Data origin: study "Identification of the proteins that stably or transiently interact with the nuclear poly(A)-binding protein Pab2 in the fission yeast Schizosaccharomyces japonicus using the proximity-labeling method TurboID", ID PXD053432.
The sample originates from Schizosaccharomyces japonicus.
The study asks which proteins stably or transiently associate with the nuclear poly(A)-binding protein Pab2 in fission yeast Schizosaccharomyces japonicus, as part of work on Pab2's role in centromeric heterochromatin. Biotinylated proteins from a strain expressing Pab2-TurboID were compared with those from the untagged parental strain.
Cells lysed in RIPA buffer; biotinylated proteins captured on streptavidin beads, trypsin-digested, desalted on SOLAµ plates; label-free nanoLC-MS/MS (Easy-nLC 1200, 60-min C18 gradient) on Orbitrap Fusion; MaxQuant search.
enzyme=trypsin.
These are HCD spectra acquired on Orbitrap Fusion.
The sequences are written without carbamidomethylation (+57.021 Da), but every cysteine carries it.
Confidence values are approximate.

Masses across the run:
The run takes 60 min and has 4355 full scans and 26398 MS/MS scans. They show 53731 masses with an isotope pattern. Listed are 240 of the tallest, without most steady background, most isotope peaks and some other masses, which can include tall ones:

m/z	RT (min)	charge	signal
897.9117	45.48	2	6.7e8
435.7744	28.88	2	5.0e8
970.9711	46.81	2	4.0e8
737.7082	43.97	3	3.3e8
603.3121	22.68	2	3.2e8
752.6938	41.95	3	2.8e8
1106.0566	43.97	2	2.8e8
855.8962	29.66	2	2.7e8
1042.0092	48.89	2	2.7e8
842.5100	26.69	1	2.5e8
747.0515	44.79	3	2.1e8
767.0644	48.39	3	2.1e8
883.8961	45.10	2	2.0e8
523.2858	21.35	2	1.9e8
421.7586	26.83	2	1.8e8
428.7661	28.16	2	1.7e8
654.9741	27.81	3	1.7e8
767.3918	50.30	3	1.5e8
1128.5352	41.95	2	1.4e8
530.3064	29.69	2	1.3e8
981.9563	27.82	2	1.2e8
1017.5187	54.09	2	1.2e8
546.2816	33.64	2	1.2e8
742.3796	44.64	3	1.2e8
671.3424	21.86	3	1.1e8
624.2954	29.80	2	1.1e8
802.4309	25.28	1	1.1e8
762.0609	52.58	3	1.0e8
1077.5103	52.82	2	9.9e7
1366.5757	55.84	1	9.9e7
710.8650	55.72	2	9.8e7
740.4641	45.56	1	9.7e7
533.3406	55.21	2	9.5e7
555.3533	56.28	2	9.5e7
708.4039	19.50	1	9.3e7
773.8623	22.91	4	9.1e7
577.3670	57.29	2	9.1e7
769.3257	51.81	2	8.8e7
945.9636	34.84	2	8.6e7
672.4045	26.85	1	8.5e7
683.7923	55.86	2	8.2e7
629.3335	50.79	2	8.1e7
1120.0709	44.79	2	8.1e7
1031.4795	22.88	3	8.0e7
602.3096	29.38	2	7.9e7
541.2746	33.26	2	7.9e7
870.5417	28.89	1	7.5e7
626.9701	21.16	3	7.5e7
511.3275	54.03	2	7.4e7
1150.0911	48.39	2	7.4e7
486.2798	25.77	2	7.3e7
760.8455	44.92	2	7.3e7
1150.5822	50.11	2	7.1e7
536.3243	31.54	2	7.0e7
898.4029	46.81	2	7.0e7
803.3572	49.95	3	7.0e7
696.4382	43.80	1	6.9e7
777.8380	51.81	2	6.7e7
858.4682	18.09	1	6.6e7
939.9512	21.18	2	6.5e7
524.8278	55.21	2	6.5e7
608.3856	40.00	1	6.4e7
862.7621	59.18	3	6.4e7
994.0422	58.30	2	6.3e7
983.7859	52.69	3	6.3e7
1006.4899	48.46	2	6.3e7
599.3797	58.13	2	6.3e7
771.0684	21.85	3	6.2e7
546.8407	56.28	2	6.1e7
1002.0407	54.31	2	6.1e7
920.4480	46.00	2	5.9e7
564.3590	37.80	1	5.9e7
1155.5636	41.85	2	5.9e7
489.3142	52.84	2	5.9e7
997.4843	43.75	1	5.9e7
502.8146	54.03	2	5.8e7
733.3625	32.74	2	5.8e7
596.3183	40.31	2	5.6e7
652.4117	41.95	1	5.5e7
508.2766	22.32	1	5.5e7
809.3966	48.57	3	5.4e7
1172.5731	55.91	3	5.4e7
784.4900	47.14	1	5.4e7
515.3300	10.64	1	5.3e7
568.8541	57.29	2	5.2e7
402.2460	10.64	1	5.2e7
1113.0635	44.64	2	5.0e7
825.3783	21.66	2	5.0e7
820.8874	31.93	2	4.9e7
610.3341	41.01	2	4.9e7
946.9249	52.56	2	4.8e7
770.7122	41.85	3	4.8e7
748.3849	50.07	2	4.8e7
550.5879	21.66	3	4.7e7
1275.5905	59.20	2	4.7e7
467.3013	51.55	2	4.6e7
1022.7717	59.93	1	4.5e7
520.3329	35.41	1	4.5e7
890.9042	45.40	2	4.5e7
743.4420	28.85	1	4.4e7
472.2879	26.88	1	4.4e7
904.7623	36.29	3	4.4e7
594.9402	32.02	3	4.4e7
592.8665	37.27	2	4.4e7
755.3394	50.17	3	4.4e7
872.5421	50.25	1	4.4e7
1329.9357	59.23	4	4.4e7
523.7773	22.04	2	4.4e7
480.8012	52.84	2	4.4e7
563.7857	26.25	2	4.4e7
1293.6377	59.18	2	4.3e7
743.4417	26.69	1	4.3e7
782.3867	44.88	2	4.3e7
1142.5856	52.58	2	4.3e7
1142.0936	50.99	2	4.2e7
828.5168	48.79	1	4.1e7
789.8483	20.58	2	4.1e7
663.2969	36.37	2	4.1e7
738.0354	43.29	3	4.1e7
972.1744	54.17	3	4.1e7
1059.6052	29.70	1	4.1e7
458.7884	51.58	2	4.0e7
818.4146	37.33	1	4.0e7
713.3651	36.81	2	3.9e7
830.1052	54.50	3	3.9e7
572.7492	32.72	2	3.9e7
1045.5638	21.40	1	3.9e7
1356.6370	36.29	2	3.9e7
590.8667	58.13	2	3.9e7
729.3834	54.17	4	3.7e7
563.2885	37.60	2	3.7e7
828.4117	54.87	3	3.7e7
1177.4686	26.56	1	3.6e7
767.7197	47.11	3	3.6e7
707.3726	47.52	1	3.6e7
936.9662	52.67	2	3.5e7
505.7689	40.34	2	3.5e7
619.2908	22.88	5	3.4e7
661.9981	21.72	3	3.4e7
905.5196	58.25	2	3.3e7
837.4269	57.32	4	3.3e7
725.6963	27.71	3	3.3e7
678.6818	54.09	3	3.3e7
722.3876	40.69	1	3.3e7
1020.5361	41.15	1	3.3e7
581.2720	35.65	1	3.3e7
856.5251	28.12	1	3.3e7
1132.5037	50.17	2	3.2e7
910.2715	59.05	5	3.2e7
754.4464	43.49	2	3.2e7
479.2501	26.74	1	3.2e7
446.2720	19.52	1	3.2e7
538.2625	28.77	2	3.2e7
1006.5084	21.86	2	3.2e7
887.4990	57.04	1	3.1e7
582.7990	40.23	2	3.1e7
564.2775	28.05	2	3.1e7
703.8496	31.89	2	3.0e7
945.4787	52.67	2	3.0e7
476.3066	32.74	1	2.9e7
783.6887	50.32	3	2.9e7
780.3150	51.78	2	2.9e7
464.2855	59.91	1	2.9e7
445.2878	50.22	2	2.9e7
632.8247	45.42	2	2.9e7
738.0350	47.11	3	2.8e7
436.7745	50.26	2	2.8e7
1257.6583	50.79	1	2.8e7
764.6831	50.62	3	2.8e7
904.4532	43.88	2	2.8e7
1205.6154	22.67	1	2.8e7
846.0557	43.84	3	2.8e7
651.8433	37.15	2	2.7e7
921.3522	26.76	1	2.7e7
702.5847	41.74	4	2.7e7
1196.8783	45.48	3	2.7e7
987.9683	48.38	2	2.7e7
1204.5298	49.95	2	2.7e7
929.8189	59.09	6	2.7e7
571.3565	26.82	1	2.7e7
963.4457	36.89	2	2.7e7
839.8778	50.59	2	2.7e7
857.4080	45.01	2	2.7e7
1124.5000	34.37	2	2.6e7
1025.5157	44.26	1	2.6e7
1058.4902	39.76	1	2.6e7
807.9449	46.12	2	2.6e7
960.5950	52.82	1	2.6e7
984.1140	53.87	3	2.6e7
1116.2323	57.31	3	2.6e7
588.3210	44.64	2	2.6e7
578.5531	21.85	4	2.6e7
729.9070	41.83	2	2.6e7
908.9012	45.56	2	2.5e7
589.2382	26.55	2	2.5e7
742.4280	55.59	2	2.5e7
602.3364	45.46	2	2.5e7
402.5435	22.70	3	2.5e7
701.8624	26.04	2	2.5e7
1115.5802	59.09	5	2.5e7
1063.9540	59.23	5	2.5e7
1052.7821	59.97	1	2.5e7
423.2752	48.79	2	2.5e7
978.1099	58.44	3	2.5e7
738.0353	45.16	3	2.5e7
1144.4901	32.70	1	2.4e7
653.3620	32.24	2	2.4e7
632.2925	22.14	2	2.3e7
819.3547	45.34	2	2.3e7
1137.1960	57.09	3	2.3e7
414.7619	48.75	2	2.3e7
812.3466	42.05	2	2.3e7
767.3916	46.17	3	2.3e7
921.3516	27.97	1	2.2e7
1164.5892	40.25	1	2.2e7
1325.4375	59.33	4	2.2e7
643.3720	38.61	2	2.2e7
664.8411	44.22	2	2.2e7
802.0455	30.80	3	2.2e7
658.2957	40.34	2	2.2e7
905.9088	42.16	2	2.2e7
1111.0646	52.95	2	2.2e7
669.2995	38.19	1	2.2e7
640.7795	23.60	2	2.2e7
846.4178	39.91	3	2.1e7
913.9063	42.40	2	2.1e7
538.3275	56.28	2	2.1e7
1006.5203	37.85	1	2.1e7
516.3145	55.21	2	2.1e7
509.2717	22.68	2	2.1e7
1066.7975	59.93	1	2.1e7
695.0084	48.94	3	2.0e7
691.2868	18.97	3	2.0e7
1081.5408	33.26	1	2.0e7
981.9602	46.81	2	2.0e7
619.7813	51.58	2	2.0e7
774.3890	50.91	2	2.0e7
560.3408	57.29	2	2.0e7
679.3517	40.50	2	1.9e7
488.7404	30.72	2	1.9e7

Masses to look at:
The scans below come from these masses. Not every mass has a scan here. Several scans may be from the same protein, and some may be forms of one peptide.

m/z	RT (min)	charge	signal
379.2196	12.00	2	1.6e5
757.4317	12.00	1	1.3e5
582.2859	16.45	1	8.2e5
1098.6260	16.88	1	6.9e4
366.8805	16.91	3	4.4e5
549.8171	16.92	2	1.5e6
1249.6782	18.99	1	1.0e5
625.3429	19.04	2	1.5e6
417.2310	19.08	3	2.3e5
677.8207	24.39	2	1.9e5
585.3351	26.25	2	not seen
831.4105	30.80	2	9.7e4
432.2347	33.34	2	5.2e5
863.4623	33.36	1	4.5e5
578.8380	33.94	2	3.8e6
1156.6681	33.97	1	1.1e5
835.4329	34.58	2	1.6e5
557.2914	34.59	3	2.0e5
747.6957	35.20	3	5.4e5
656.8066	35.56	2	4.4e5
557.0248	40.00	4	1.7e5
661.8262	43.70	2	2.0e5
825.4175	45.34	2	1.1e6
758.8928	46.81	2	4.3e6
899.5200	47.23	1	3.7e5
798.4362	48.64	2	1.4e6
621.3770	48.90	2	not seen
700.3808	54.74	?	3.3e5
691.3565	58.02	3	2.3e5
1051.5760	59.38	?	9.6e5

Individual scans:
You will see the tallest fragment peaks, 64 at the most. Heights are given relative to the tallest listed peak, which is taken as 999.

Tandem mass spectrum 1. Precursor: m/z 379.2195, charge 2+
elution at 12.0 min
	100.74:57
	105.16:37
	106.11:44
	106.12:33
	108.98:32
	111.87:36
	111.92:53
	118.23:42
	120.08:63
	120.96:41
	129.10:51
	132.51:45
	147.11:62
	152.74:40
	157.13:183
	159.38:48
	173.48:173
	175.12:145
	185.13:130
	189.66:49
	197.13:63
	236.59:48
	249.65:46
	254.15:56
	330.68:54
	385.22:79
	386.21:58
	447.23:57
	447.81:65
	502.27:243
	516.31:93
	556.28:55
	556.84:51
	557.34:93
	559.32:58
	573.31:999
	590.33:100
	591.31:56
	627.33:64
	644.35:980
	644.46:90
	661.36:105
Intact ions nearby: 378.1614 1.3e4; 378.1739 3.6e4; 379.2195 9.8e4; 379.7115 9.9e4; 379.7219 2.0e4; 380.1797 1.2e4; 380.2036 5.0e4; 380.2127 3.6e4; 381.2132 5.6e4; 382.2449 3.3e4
Candidate: IAANVNR (good, 95%)
From: 60S ribosomal protein L18 (rpl18a, B6K0N9)
Marked peaks: y5 = 573.31 | y6 = 644.35 | y4 = 502.27 | a2 = 157.13 | y1 = 175.12 | b2 = 185.13 | y5-NH3 = 556.28

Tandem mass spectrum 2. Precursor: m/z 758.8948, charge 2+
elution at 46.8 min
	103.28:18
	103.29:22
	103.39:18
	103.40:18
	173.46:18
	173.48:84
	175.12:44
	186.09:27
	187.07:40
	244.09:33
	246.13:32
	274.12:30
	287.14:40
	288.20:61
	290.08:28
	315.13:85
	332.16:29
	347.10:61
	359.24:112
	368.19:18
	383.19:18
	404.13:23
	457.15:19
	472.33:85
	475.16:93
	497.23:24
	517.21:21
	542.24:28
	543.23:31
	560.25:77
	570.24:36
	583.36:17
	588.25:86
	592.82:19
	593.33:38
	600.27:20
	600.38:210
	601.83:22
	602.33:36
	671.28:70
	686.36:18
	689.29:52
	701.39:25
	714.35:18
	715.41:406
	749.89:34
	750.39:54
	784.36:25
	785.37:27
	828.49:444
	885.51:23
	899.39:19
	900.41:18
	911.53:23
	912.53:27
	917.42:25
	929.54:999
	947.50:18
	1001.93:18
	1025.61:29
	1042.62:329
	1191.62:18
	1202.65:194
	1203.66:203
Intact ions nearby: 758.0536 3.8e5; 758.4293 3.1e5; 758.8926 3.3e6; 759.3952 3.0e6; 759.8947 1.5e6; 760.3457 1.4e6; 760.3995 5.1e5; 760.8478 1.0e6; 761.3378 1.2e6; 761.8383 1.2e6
Candidate: AGGECLTLDQLALR (firm, 99%)
From: 60S ribosomal protein L18 (rpl18a, B6K0N9)
Marked peaks: y8 = 929.54 | y7 = 828.49 | y6 = 715.41 | y9 = 1042.62 | y5 = 600.38 | y10 M+1 = 1203.66 | y10 = 1202.65 | y3 = 359.24 | b5 = 475.16 | b6 = 588.25 | b4 = 315.13 | y4 = 472.33 | a6 = 560.25 | b7-H2O = 671.28 | y2 = 288.20 | int GEC = 347.10 | precursor-H2O++ M+1 = 750.39 | b7 = 689.29 | y1 = 175.12 | a4 = 287.14 | int GE = 187.07 | b6-H2O = 570.24 | precursor-H2O++ = 749.89 | int DQ = 244.09 | int CL-CO = 246.13 | int CL = 274.12 | int EC = 290.08 | b3 = 186.09 | b8-H2O = 784.36 | y8-H2O = 911.53 | y10++ = 601.83 | y10-H2O++ = 592.82 | b5-H2O = 457.15 | b9-H2O = 899.39 | y5-NH3 = 583.36

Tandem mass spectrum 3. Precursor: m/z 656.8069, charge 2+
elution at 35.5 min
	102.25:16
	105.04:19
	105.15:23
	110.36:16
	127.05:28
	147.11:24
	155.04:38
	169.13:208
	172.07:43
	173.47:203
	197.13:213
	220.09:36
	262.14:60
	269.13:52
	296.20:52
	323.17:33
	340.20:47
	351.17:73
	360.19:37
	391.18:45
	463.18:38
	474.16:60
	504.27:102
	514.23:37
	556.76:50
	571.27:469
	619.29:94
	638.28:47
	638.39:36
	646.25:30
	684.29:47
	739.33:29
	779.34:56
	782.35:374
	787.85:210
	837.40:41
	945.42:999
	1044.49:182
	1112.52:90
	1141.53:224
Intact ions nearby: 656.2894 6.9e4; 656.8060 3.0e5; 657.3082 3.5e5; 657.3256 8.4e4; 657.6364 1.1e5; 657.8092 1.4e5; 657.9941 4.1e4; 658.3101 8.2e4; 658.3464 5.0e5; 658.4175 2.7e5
Candidate: GNPVYYDLEDK (firm, 99%)
From: Serine hydroxymethyltransferase (shm1, B6JYU6)
Marked peaks: y7 = 945.42 | y9++ = 571.27 | y6 = 782.35 | y9 = 1141.53 | int PV = 197.13 | int PV-CO = 169.13 | y8 = 1044.49 | y4 = 504.27 | y5 = 619.29 | b4-NH3 = 351.17 | y2 = 262.14 | b3 = 269.13 | int PVYYD = 638.28 | y3 = 391.18 | b2 = 172.07 | b2-NH3 = 155.04 | b5-NH3 = 514.23 | int PVY = 360.19 | y1 = 147.11

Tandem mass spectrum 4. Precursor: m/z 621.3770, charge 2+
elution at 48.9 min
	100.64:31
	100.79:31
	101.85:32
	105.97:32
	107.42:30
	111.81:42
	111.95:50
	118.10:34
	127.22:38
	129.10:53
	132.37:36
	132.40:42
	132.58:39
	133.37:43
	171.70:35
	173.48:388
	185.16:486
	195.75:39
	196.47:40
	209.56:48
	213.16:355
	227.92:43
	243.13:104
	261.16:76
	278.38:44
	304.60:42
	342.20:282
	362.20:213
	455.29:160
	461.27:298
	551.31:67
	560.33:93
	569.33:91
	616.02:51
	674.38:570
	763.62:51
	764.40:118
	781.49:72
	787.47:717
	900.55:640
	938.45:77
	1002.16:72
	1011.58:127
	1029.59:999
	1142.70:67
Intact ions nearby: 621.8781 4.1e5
Candidate: VLELINVVTNK (firm, 99%)
From: Serine hydroxymethyltransferase (shm1, B6JYU6)
Marked peaks: y9 = 1029.59 | y7 = 787.47 | y8 = 900.55 | y6 = 674.38 | a2 = 185.16 | b2 = 213.16 | y4 = 461.27 | b3 = 342.20 | y3 = 362.20 | b4 = 455.29 | y9-H2O = 1011.58 | int LE = 243.13 | y2 = 261.16 | b7 = 781.49 | y1-H2O = 129.10

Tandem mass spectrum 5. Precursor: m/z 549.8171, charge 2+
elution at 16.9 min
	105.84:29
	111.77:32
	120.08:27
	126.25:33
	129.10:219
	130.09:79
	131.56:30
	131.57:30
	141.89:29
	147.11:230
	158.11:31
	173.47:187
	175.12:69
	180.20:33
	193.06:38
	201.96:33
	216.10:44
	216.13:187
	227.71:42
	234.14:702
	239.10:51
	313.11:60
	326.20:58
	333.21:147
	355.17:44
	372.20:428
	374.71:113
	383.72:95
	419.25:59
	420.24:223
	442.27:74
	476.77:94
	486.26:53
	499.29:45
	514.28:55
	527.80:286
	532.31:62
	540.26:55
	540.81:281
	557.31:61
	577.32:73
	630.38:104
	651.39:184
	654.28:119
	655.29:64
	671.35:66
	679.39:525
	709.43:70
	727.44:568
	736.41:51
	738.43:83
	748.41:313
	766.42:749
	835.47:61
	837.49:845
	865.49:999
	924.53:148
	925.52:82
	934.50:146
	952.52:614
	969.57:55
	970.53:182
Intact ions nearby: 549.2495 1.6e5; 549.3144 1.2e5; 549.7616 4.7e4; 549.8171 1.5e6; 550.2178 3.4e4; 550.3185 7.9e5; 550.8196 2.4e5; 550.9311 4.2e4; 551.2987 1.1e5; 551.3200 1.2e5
Candidate: TNRPPISVSK (firm, 99%)
From: 60S ribosomal protein L18 (rpl18a, B6K0N9)
Marked peaks: b8 = 865.49 | a8 = 837.49 | b7 = 766.42 | y2 = 234.14 | b9 = 952.52 | y7 = 727.44 | b6 = 679.39 | b3 = 372.20 | b7-H2O = 748.41 | precursor-H2O++ = 540.81 | y1 = 147.11 | y4 = 420.24 | y1-H2O = 129.10 | y2-H2O = 216.13 | a6 = 651.39 | a9 = 924.53 | y3 = 333.21 | b9-H2O = 934.50 | b7-H2O++ = 374.71 | y6 = 630.38 | b7++ = 383.72 | b9++ = 476.77 | y1-NH3 = 130.09 | y8++ = 442.27 | y7-H2O = 709.43 | y9++ = 499.29 | b2 = 216.10 | b3-NH3 = 355.17

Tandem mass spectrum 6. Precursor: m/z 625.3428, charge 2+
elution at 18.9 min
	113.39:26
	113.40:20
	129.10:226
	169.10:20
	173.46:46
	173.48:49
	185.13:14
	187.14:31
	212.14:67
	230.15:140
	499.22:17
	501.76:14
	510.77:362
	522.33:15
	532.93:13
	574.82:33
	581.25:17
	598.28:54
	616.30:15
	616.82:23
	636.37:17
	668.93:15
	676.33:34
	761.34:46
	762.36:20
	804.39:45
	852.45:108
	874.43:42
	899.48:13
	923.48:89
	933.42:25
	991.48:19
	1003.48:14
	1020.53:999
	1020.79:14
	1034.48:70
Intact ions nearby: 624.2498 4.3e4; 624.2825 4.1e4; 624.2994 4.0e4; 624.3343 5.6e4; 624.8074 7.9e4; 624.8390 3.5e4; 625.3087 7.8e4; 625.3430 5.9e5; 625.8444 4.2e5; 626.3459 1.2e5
Candidate: TKPASENVYLK (firm, 99%)
From: 60S ribosomal protein L18 (rpl18a, B6K0N9)
Marked peaks: y9 = 1020.53 | y9++ = 510.77 | y1-H2O = 129.10 | b2 = 230.15 | y7 = 852.45 | y8 = 923.48 | b2-H2O = 212.14 | int PASENV = 598.28 | y10++ = 574.82 | precursor-NH3++ = 616.82 | int PA = 169.10 | int PASEN = 499.22 | y5 = 636.37 | y4 = 522.33 | y9-H2O++ = 501.76

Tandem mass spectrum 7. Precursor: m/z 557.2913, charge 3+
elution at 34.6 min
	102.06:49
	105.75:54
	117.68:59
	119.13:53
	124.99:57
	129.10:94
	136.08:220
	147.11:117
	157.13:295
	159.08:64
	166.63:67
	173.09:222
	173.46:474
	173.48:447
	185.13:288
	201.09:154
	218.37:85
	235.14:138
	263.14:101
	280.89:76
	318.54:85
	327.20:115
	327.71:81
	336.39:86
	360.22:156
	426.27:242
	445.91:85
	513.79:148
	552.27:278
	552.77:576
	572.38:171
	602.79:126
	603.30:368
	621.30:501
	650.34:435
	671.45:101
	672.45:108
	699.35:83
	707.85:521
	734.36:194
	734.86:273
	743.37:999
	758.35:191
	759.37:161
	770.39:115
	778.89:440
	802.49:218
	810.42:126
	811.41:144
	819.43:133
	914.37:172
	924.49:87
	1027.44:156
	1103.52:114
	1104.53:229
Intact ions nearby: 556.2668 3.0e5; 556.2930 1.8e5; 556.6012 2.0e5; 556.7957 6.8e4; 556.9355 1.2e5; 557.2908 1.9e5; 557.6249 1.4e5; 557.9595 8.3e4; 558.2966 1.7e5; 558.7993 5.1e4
Candidate: LAADGTDSHMVLVNVK (firm, 99%)
From: Serine hydroxymethyltransferase (shm1, B6JYU6)
Marked peaks: y14++ = 743.37 | y13++ = 707.85 | y15++ = 778.89 | y12++ = 650.34 | a2 = 157.13 | b2 = 185.13 | y14-NH3++ = 734.86 | int VLVN = 426.27 | y7 = 802.49 | y5 = 572.38 | y3 = 360.22 | y9++ = 513.79 | y1 = 147.11 | int LVN = 327.20 | y6 = 671.45 | y1-H2O = 129.10 | y6-NH3++ = 327.71 | int GT = 159.08

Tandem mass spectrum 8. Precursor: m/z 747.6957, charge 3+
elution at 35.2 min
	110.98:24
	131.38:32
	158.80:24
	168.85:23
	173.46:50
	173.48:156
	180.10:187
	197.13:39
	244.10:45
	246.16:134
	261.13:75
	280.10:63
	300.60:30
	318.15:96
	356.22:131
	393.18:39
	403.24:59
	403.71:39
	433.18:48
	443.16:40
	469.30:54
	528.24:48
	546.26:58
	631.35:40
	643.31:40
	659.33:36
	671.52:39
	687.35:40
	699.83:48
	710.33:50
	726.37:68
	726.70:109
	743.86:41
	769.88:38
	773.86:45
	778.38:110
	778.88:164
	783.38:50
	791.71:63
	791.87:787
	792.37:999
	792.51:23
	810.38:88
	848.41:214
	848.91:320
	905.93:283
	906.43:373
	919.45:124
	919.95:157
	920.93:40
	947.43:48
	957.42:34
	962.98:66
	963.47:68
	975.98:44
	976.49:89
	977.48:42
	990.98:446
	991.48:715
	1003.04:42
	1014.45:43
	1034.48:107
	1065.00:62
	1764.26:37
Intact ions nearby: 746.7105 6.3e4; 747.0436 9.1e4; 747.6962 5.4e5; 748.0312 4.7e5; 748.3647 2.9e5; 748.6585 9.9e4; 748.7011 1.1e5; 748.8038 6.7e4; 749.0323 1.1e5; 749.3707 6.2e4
Candidate: LM[Oxidation]GLDLPSGGHLSHGYQTDAR (firm, 99%)
From: Serine hydroxymethyltransferase (shm1, B6JYU6)
Marked peaks: y15++ M+1 = 792.37 | y15++ = 791.87 | y19++ M+1 = 991.48 | y19++ = 990.98 | y17++ M+1 = 906.43 | y16++ M+1 = 848.91 | y17++ = 905.93 | y16++ = 848.41 | y2 = 246.16 | precursor-CH4SO+++ M+1 = 726.70 | y9 = 1034.48 | b3 = 318.15 | y7 = 810.38 | b2 = 261.13 | precursor-CH4SO+++ = 726.37 | b5 = 546.26 | b5-H2O = 528.24 | int M[Oxidation]GLD = 433.18 | y8 = 947.43 | y13++ = 699.83 | b2-CH4SO = 197.13 | int YQT = 393.18

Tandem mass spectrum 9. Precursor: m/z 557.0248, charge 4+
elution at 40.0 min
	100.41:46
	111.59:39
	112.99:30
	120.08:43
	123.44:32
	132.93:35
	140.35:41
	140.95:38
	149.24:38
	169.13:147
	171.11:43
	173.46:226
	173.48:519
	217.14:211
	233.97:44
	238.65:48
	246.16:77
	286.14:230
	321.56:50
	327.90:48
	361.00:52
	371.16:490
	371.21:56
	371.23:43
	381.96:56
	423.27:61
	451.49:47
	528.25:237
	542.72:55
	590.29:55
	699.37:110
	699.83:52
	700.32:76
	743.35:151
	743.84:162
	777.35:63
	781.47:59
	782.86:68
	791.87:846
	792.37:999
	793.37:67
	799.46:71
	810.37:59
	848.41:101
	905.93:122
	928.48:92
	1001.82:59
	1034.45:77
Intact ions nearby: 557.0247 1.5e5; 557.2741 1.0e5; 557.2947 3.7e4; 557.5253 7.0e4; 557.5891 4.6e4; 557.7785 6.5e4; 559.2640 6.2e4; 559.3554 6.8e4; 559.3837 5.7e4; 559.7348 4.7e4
Relative to scan 8, this peptide measures about 16.00 Da lighter. Recurring here: that scan's y2, y7, y13++, y15++, y16++ and y17++.
Candidate: LMGLDLPSGGHLSHGYQTDAR (good, 90%)
From: Serine hydroxymethyltransferase (shm1, B6JYU6)
Marked peaks: y7-H2O = 792.37 | y15++ = 791.87 | y15+++ = 528.25 | int GLD = 286.14 | a2 = 217.14 | y14++ M+1 = 743.84 | y14++ = 743.35 | y17++ = 905.93 | y16++ = 848.41 | y2 = 246.16 | y13++ M+1 = 700.32 | y15-H2O++ = 782.86 | y7 = 810.37 | y5 = 590.29 | y13++ = 699.83 | int GL = 171.11

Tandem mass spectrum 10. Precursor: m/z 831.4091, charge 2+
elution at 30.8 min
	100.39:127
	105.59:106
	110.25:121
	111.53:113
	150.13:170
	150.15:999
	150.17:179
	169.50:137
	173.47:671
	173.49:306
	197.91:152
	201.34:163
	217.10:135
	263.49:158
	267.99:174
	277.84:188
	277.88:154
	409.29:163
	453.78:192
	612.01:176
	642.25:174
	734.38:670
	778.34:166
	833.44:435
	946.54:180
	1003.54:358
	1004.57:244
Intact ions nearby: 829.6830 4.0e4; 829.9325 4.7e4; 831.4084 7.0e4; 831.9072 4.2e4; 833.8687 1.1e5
Candidate: TANENEGLVSSSLANR (good, 90%)
From: Phosphatidate cytidylyltransferase (bbl1, B6JVL2)
Marked peaks: y7 = 734.38 | y8 = 833.44 | y10 = 1003.54 | y9 = 946.54 | b6-NH3 = 642.25

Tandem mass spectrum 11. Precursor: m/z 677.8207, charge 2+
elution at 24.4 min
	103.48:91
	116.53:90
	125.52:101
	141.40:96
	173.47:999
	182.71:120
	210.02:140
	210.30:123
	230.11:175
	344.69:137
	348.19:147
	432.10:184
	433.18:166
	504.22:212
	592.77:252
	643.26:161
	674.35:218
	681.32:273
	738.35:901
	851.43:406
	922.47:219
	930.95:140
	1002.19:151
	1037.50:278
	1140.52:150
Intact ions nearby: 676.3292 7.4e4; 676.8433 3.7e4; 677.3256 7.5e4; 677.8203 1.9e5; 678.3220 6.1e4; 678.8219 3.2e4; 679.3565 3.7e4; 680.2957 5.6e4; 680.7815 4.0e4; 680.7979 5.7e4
Candidate: AVM[Oxidation]DALGSVM[Oxidation]SNK (firm, 99%)
From: Serine hydroxymethyltransferase (shm1, B6JYU6)
Marked peaks: y7 = 738.35 | y8 = 851.43 | y10 = 1037.50 | y6 = 681.32 | y11++ = 592.77 | y9 = 922.47 | y7-CH4SO = 674.35 | b5 = 504.22 | b4 = 433.18 | y3 = 348.19

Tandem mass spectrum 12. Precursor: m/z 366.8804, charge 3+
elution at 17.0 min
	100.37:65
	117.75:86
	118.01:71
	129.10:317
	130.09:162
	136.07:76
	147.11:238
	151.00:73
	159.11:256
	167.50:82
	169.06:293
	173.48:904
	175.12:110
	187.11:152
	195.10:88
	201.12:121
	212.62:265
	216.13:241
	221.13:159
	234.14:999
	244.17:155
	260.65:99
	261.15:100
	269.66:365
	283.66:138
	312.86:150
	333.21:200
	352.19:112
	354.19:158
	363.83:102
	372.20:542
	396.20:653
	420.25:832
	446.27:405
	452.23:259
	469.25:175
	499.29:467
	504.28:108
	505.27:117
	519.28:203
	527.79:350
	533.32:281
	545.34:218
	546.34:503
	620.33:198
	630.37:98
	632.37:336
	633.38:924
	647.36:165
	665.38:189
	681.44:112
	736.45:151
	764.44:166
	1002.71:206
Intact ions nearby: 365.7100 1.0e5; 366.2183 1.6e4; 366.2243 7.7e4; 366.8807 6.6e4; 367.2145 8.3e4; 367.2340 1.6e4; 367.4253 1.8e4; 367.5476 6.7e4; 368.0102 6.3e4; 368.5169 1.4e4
Same neutral mass as scan 5, at another charge and at about the same time. The peaks in common include that scan's b3, y1, y2, y3, y4, y6 and y9++.
Candidate: TNRPPISVSK (firm, 99%)
From: 60S ribosomal protein L18 (rpl18a, B6K0N9)
Marked peaks: y2 = 234.14 | y4 = 420.25 | b3 = 372.20 | y9++ = 499.29 | y1-H2O = 129.10 | b4-NH3 = 452.23 | y2-H2O = 216.13 | y1 = 147.11 | y3 = 333.21 | b4 = 469.25 | y1-NH3 = 130.09 | b3-H2O = 354.19 | b5++ = 283.66 | y6 = 630.37

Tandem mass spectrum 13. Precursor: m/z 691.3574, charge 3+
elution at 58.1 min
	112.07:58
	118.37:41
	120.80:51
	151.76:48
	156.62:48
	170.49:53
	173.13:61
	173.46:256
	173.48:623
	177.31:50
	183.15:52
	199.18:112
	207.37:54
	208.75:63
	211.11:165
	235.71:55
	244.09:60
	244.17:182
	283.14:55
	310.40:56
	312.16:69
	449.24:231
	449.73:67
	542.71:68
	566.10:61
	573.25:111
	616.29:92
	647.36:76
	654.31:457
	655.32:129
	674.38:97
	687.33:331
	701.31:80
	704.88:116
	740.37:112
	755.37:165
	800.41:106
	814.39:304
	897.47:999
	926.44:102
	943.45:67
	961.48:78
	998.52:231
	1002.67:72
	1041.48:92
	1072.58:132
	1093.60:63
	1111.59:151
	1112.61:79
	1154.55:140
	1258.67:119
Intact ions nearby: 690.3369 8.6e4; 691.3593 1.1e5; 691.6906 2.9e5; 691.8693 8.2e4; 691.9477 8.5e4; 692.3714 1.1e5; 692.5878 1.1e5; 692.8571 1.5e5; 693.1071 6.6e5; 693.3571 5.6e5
Candidate: [Acetyl]-SVTNEQLFLTPLAEQDPK (firm, 99%)
From: Serine hydroxymethyltransferase (shm1, B6JYU6)
Marked peaks: y8 = 897.47 | int PLAEQD = 654.31 | y6 = 687.33 | b7 = 814.39 | y8++ = 449.24 | y9 = 998.52 | y2 = 244.17 | b2-H2O = 211.11 | y10 = 1111.59 | y11 = 1258.67 | b5 = 573.25 | y7 = 800.41 | y5 = 616.29 | b6 = 701.31 | b8 = 961.48 | b3-H2O = 312.16 | b8-H2O = 943.45 | y10-H2O = 1093.60 | int NE = 244.09

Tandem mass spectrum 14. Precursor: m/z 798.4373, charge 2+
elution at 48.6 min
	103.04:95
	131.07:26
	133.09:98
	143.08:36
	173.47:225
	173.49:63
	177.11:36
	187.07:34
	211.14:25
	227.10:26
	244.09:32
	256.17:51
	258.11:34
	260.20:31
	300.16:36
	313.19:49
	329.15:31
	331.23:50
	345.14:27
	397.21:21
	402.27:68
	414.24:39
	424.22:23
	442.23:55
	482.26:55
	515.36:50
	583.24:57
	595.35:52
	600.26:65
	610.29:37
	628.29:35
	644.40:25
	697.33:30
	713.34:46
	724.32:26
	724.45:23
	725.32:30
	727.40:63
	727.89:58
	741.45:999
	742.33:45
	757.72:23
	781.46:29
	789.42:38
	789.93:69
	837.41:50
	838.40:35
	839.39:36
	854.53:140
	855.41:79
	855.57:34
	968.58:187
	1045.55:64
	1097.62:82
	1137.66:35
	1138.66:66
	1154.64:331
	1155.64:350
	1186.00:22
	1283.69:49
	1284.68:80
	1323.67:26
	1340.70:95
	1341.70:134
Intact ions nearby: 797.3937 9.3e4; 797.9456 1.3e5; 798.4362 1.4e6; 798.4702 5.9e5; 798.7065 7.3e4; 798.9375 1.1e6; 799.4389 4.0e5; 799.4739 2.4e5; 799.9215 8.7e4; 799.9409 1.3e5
Candidate: AALGEGENIPELAALK (firm, 99%)
From: Serine hydroxymethyltransferase (shm1, B6JYU6)
Marked peaks: y7 = 741.45 | y11 M+1 = 1155.64 | y11 = 1154.64 | y9 = 968.58 | y8 = 854.53 | y13 M+1 = 1341.70 | y13 = 1340.70 | y10 = 1097.62 | b9 = 855.41 | precursor-NH3++ = 789.93 | y4 = 402.27 | y14++ = 727.40 | b5 = 442.23 | int PELAAL = 595.35 | b3 = 256.17 | y5 = 515.36 | y3 = 331.23 | b9-H2O = 837.41 | b4 = 313.19 | y12 = 1283.69 | b8 = 742.33 | precursor-H2O++ = 789.42 | b7-H2O = 610.29 | int LGE = 300.16 | b2 = 143.08 | b9-NH3 = 838.40 | b7 = 628.29 | int GE = 187.07 | int EN = 244.09 | y2 = 260.20 | b8-NH3 = 725.32 | y13-NH3 = 1323.67 | b8-H2O = 724.32 | int PE = 227.10 | y6 = 644.40 | int IP = 211.14 | b5-H2O = 424.22

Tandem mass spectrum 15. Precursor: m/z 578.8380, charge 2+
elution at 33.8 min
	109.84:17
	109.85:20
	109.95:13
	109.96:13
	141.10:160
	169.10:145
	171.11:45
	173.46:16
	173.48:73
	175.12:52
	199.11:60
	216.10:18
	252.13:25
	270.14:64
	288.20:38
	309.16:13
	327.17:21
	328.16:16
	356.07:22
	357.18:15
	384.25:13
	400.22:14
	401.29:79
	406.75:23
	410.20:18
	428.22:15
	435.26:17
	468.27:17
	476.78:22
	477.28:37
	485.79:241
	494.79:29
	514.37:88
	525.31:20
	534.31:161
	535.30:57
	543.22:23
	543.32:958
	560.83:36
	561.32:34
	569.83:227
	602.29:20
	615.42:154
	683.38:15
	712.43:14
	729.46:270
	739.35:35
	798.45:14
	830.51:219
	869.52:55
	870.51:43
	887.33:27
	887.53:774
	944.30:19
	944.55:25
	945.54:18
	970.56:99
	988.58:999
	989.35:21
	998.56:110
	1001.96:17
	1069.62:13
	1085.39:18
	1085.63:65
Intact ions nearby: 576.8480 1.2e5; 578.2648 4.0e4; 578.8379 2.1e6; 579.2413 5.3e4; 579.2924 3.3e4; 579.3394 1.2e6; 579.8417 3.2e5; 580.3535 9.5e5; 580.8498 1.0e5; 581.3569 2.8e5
Candidate: APTGTNTLLLR (firm, 99%)
From: a variant or close relative of 60S ribosomal protein L18 (rpl18a, B6K0N9)
Marked peaks: y9 = 988.58 | y10++ = 543.32 | y8 = 887.53 | y6 = 729.46 | y9-H2O++ = 485.79 | precursor-H2O++ = 569.83 | y7 = 830.51 | y10-H2O++ = 534.31 | a2 = 141.10 | y5 = 615.42 | b2 = 169.10 | y9-H2O = 970.56 | y4 = 514.37 | y3 = 401.29 | y10 = 1085.63 | b3 = 270.14 | int PT = 199.11 | y8-H2O = 869.52 | y1 = 175.12 | int PT-CO = 171.11 | y8-NH3 = 870.51 | y2 = 288.20 | b8-NH3 = 739.35 | y9++ = 494.79 | b3-H2O = 252.13 | y7-H2O++ = 406.75 | b4 = 327.17 | b5-H2O = 410.20 | int TN = 216.10 | y8-H2O++ = 435.26 | int PTGT = 357.18 | b5 = 428.22 | a5 = 400.22 | y6-NH3 = 712.43 | y3-NH3 = 384.25 | b4-H2O = 309.16

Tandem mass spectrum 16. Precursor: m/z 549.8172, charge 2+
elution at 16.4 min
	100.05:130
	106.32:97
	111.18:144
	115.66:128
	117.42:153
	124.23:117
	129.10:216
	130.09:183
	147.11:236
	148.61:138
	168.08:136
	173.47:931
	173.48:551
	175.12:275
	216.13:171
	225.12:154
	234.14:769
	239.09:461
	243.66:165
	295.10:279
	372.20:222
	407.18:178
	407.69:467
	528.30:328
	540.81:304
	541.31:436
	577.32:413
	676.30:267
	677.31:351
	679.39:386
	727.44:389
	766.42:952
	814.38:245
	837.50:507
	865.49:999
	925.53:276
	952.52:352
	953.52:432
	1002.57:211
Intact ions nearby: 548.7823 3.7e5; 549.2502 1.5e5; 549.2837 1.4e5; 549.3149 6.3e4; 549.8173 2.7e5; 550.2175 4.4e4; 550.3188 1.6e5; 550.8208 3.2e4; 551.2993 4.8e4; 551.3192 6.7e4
Same precursor as scan 5. Shared peaks include that scan's b3, b6, b7, b8, b9, y1, y2 and y7.
Candidate: TNRPPISVSK (firm, 99%)
From: 60S ribosomal protein L18 (rpl18a, B6K0N9)
Marked peaks: b8 = 865.49 | b7 = 766.42 | y2 = 234.14 | a8 = 837.50 | precursor-NH3++ = 541.31 | y7 = 727.44 | b6 = 679.39 | b9 = 952.52 | precursor-H2O++ = 540.81 | y1 = 147.11 | b3 = 372.20 | y1-NH3 = 130.09 | y2-H2O = 216.13

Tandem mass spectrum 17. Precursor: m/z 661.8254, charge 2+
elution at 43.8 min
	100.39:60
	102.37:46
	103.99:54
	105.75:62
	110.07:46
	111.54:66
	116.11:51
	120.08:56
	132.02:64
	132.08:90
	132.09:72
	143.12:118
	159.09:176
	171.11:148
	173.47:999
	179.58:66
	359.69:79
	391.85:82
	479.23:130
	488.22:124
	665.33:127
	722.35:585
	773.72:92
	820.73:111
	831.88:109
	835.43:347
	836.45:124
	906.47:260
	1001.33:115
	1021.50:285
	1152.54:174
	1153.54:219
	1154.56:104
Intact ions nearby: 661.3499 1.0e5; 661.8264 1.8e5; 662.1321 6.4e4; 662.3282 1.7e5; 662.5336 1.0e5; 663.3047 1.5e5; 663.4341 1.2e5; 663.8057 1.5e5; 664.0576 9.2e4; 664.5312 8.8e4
Candidate: AVMDALGSVMSNK (firm, 99%)
From: Serine hydroxymethyltransferase (shm1, B6JYU6)
Marked peaks: y7 = 722.35 | y8 = 835.43 | y10 = 1021.50 | y9 = 906.47 | y11 M+1 = 1153.54 | y11 = 1152.54 | b2 = 171.11 | y4 = 479.23 | y6 = 665.33 | b5 = 488.22 | a2 = 143.12

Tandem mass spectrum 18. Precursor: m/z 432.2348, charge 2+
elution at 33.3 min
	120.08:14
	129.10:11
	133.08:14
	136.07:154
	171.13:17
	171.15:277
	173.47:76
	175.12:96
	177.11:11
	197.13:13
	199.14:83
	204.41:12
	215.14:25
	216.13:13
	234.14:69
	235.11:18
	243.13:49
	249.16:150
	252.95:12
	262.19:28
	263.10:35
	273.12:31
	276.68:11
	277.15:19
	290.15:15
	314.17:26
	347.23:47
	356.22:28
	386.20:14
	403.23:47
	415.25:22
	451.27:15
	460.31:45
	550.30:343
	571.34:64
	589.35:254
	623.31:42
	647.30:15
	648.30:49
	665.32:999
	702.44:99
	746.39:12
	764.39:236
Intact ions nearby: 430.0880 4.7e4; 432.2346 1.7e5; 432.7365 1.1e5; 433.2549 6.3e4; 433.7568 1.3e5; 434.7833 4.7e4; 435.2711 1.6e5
Candidate: VVDFIDR (firm, 99%)
From: Serine hydroxymethyltransferase (shm1, B6JYU6)
Marked peaks: y5 = 665.32 | y4 = 550.30 | a2 = 171.15 | y6 = 764.39 | y1 = 175.12 | b2 = 199.14 | y5-NH3 = 648.30 | y3 = 403.23 | int DF = 263.10 | y2-NH3 = 273.12 | b3 = 314.17 | int DF-CO = 235.11 | y2 = 290.15 | y3-NH3 = 386.20 | imm(F) = 120.08 | y6-H2O = 746.39

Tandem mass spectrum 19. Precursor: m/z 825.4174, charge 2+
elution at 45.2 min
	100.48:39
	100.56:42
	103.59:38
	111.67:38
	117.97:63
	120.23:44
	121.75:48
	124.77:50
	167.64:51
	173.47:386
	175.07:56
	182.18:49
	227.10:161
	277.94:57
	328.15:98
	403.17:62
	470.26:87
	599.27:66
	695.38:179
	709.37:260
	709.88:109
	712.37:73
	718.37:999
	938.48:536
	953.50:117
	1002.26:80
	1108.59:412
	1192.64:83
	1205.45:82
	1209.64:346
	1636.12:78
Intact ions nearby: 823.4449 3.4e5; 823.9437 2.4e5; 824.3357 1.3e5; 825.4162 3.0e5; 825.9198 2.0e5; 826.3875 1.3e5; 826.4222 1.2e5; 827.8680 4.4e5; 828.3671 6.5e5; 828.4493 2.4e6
Candidate: VDPETGIIDYDTLAK (good, 90%)
From: Serine hydroxymethyltransferase (shm1, B6JYU6)
Marked peaks: y13++ = 718.37 | y8 = 938.48 | y10 = 1108.59 | y11 = 1209.64 | y13-H2O++ = 709.37 | int PE = 227.10 | int PET = 328.15

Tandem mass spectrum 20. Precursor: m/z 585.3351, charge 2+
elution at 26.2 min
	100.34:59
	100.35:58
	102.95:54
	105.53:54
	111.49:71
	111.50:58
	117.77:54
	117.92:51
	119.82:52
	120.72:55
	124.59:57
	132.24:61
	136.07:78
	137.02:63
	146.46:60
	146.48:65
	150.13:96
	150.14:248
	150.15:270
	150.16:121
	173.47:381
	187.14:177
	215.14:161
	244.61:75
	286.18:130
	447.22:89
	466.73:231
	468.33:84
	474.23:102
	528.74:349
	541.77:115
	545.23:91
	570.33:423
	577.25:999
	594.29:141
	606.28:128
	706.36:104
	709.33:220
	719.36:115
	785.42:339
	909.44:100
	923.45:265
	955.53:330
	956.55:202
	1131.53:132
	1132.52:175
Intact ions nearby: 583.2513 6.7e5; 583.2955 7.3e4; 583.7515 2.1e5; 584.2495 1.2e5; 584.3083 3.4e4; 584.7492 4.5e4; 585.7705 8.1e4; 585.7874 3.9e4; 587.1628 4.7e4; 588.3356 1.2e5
Candidate: TLAVSQPGQIR (good, 90%)
From: Oxysterol binding protein (osh42, B6K258)
Marked peaks: y5 = 570.33 | y7 = 785.42 | y9 = 955.53 | a2 = 187.14 | b2 = 215.14 | b3 = 286.18

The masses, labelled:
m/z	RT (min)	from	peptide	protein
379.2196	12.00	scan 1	IAANVNR	rpl18a
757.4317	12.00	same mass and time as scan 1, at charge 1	IAANVNR	rpl18a
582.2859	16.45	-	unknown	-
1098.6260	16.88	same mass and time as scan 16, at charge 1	TNRPPISVSK	rpl18a
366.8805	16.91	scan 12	TNRPPISVSK	rpl18a
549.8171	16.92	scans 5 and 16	TNRPPISVSK	rpl18a
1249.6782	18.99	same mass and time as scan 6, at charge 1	TKPASENVYLK	rpl18a
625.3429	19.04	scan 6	TKPASENVYLK	rpl18a
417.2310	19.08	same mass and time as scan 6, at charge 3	TKPASENVYLK	rpl18a
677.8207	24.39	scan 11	AVM[Oxidation]DALGSVM[Oxidation]SNK	shm1
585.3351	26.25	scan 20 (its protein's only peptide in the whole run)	TLAVSQPGQIR	osh42 (rests on one peptide)
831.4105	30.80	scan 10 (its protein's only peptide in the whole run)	TANENEGLVSSSLANR	bbl1 (rests on one peptide)
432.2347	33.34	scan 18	VVDFIDR	shm1
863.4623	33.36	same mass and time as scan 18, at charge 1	VVDFIDR	shm1
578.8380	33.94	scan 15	APTGTNTLLLR	a variant or close relative of rpl18a
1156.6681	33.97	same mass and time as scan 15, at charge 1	APTGTNTLLLR	a variant or close relative of rpl18a
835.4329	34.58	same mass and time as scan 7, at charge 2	LAADGTDSHMVLVNVK	shm1
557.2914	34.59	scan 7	LAADGTDSHMVLVNVK	shm1
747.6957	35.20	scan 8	LM[Oxidation]GLDLPSGGHLSHGYQTDAR	shm1
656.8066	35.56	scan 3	GNPVYYDLEDK	shm1
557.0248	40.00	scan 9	LMGLDLPSGGHLSHGYQTDAR	shm1
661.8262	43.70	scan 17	AVMDALGSVMSNK	shm1
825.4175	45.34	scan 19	VDPETGIIDYDTLAK	shm1
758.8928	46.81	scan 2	AGGECLTLDQLALR	rpl18a
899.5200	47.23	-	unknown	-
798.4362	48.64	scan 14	AALGEGENIPELAALK	shm1
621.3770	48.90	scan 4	VLELINVVTNK	shm1
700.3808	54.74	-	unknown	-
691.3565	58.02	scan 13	[Acetyl]-SVTNEQLFLTPLAEQDPK	shm1
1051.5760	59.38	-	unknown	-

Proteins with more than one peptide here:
- Scans 1, 2, 5, 6, 12, 15 and 16: 5 peptides of 60S ribosomal protein L18 (rpl18a, B6K0N9) or of its close relatives.
- Scans 3, 4, 7, 8, 9, 11, 13, 14, 17, 18 and 19: 9 peptides of Serine hydroxymethyltransferase (shm1, B6JYU6). These scans cover residues 2-19, 47-59, 125-145, 161-175, 267-277, 335-350, 363-373, 408-414 and 438-453 of its 467 residues.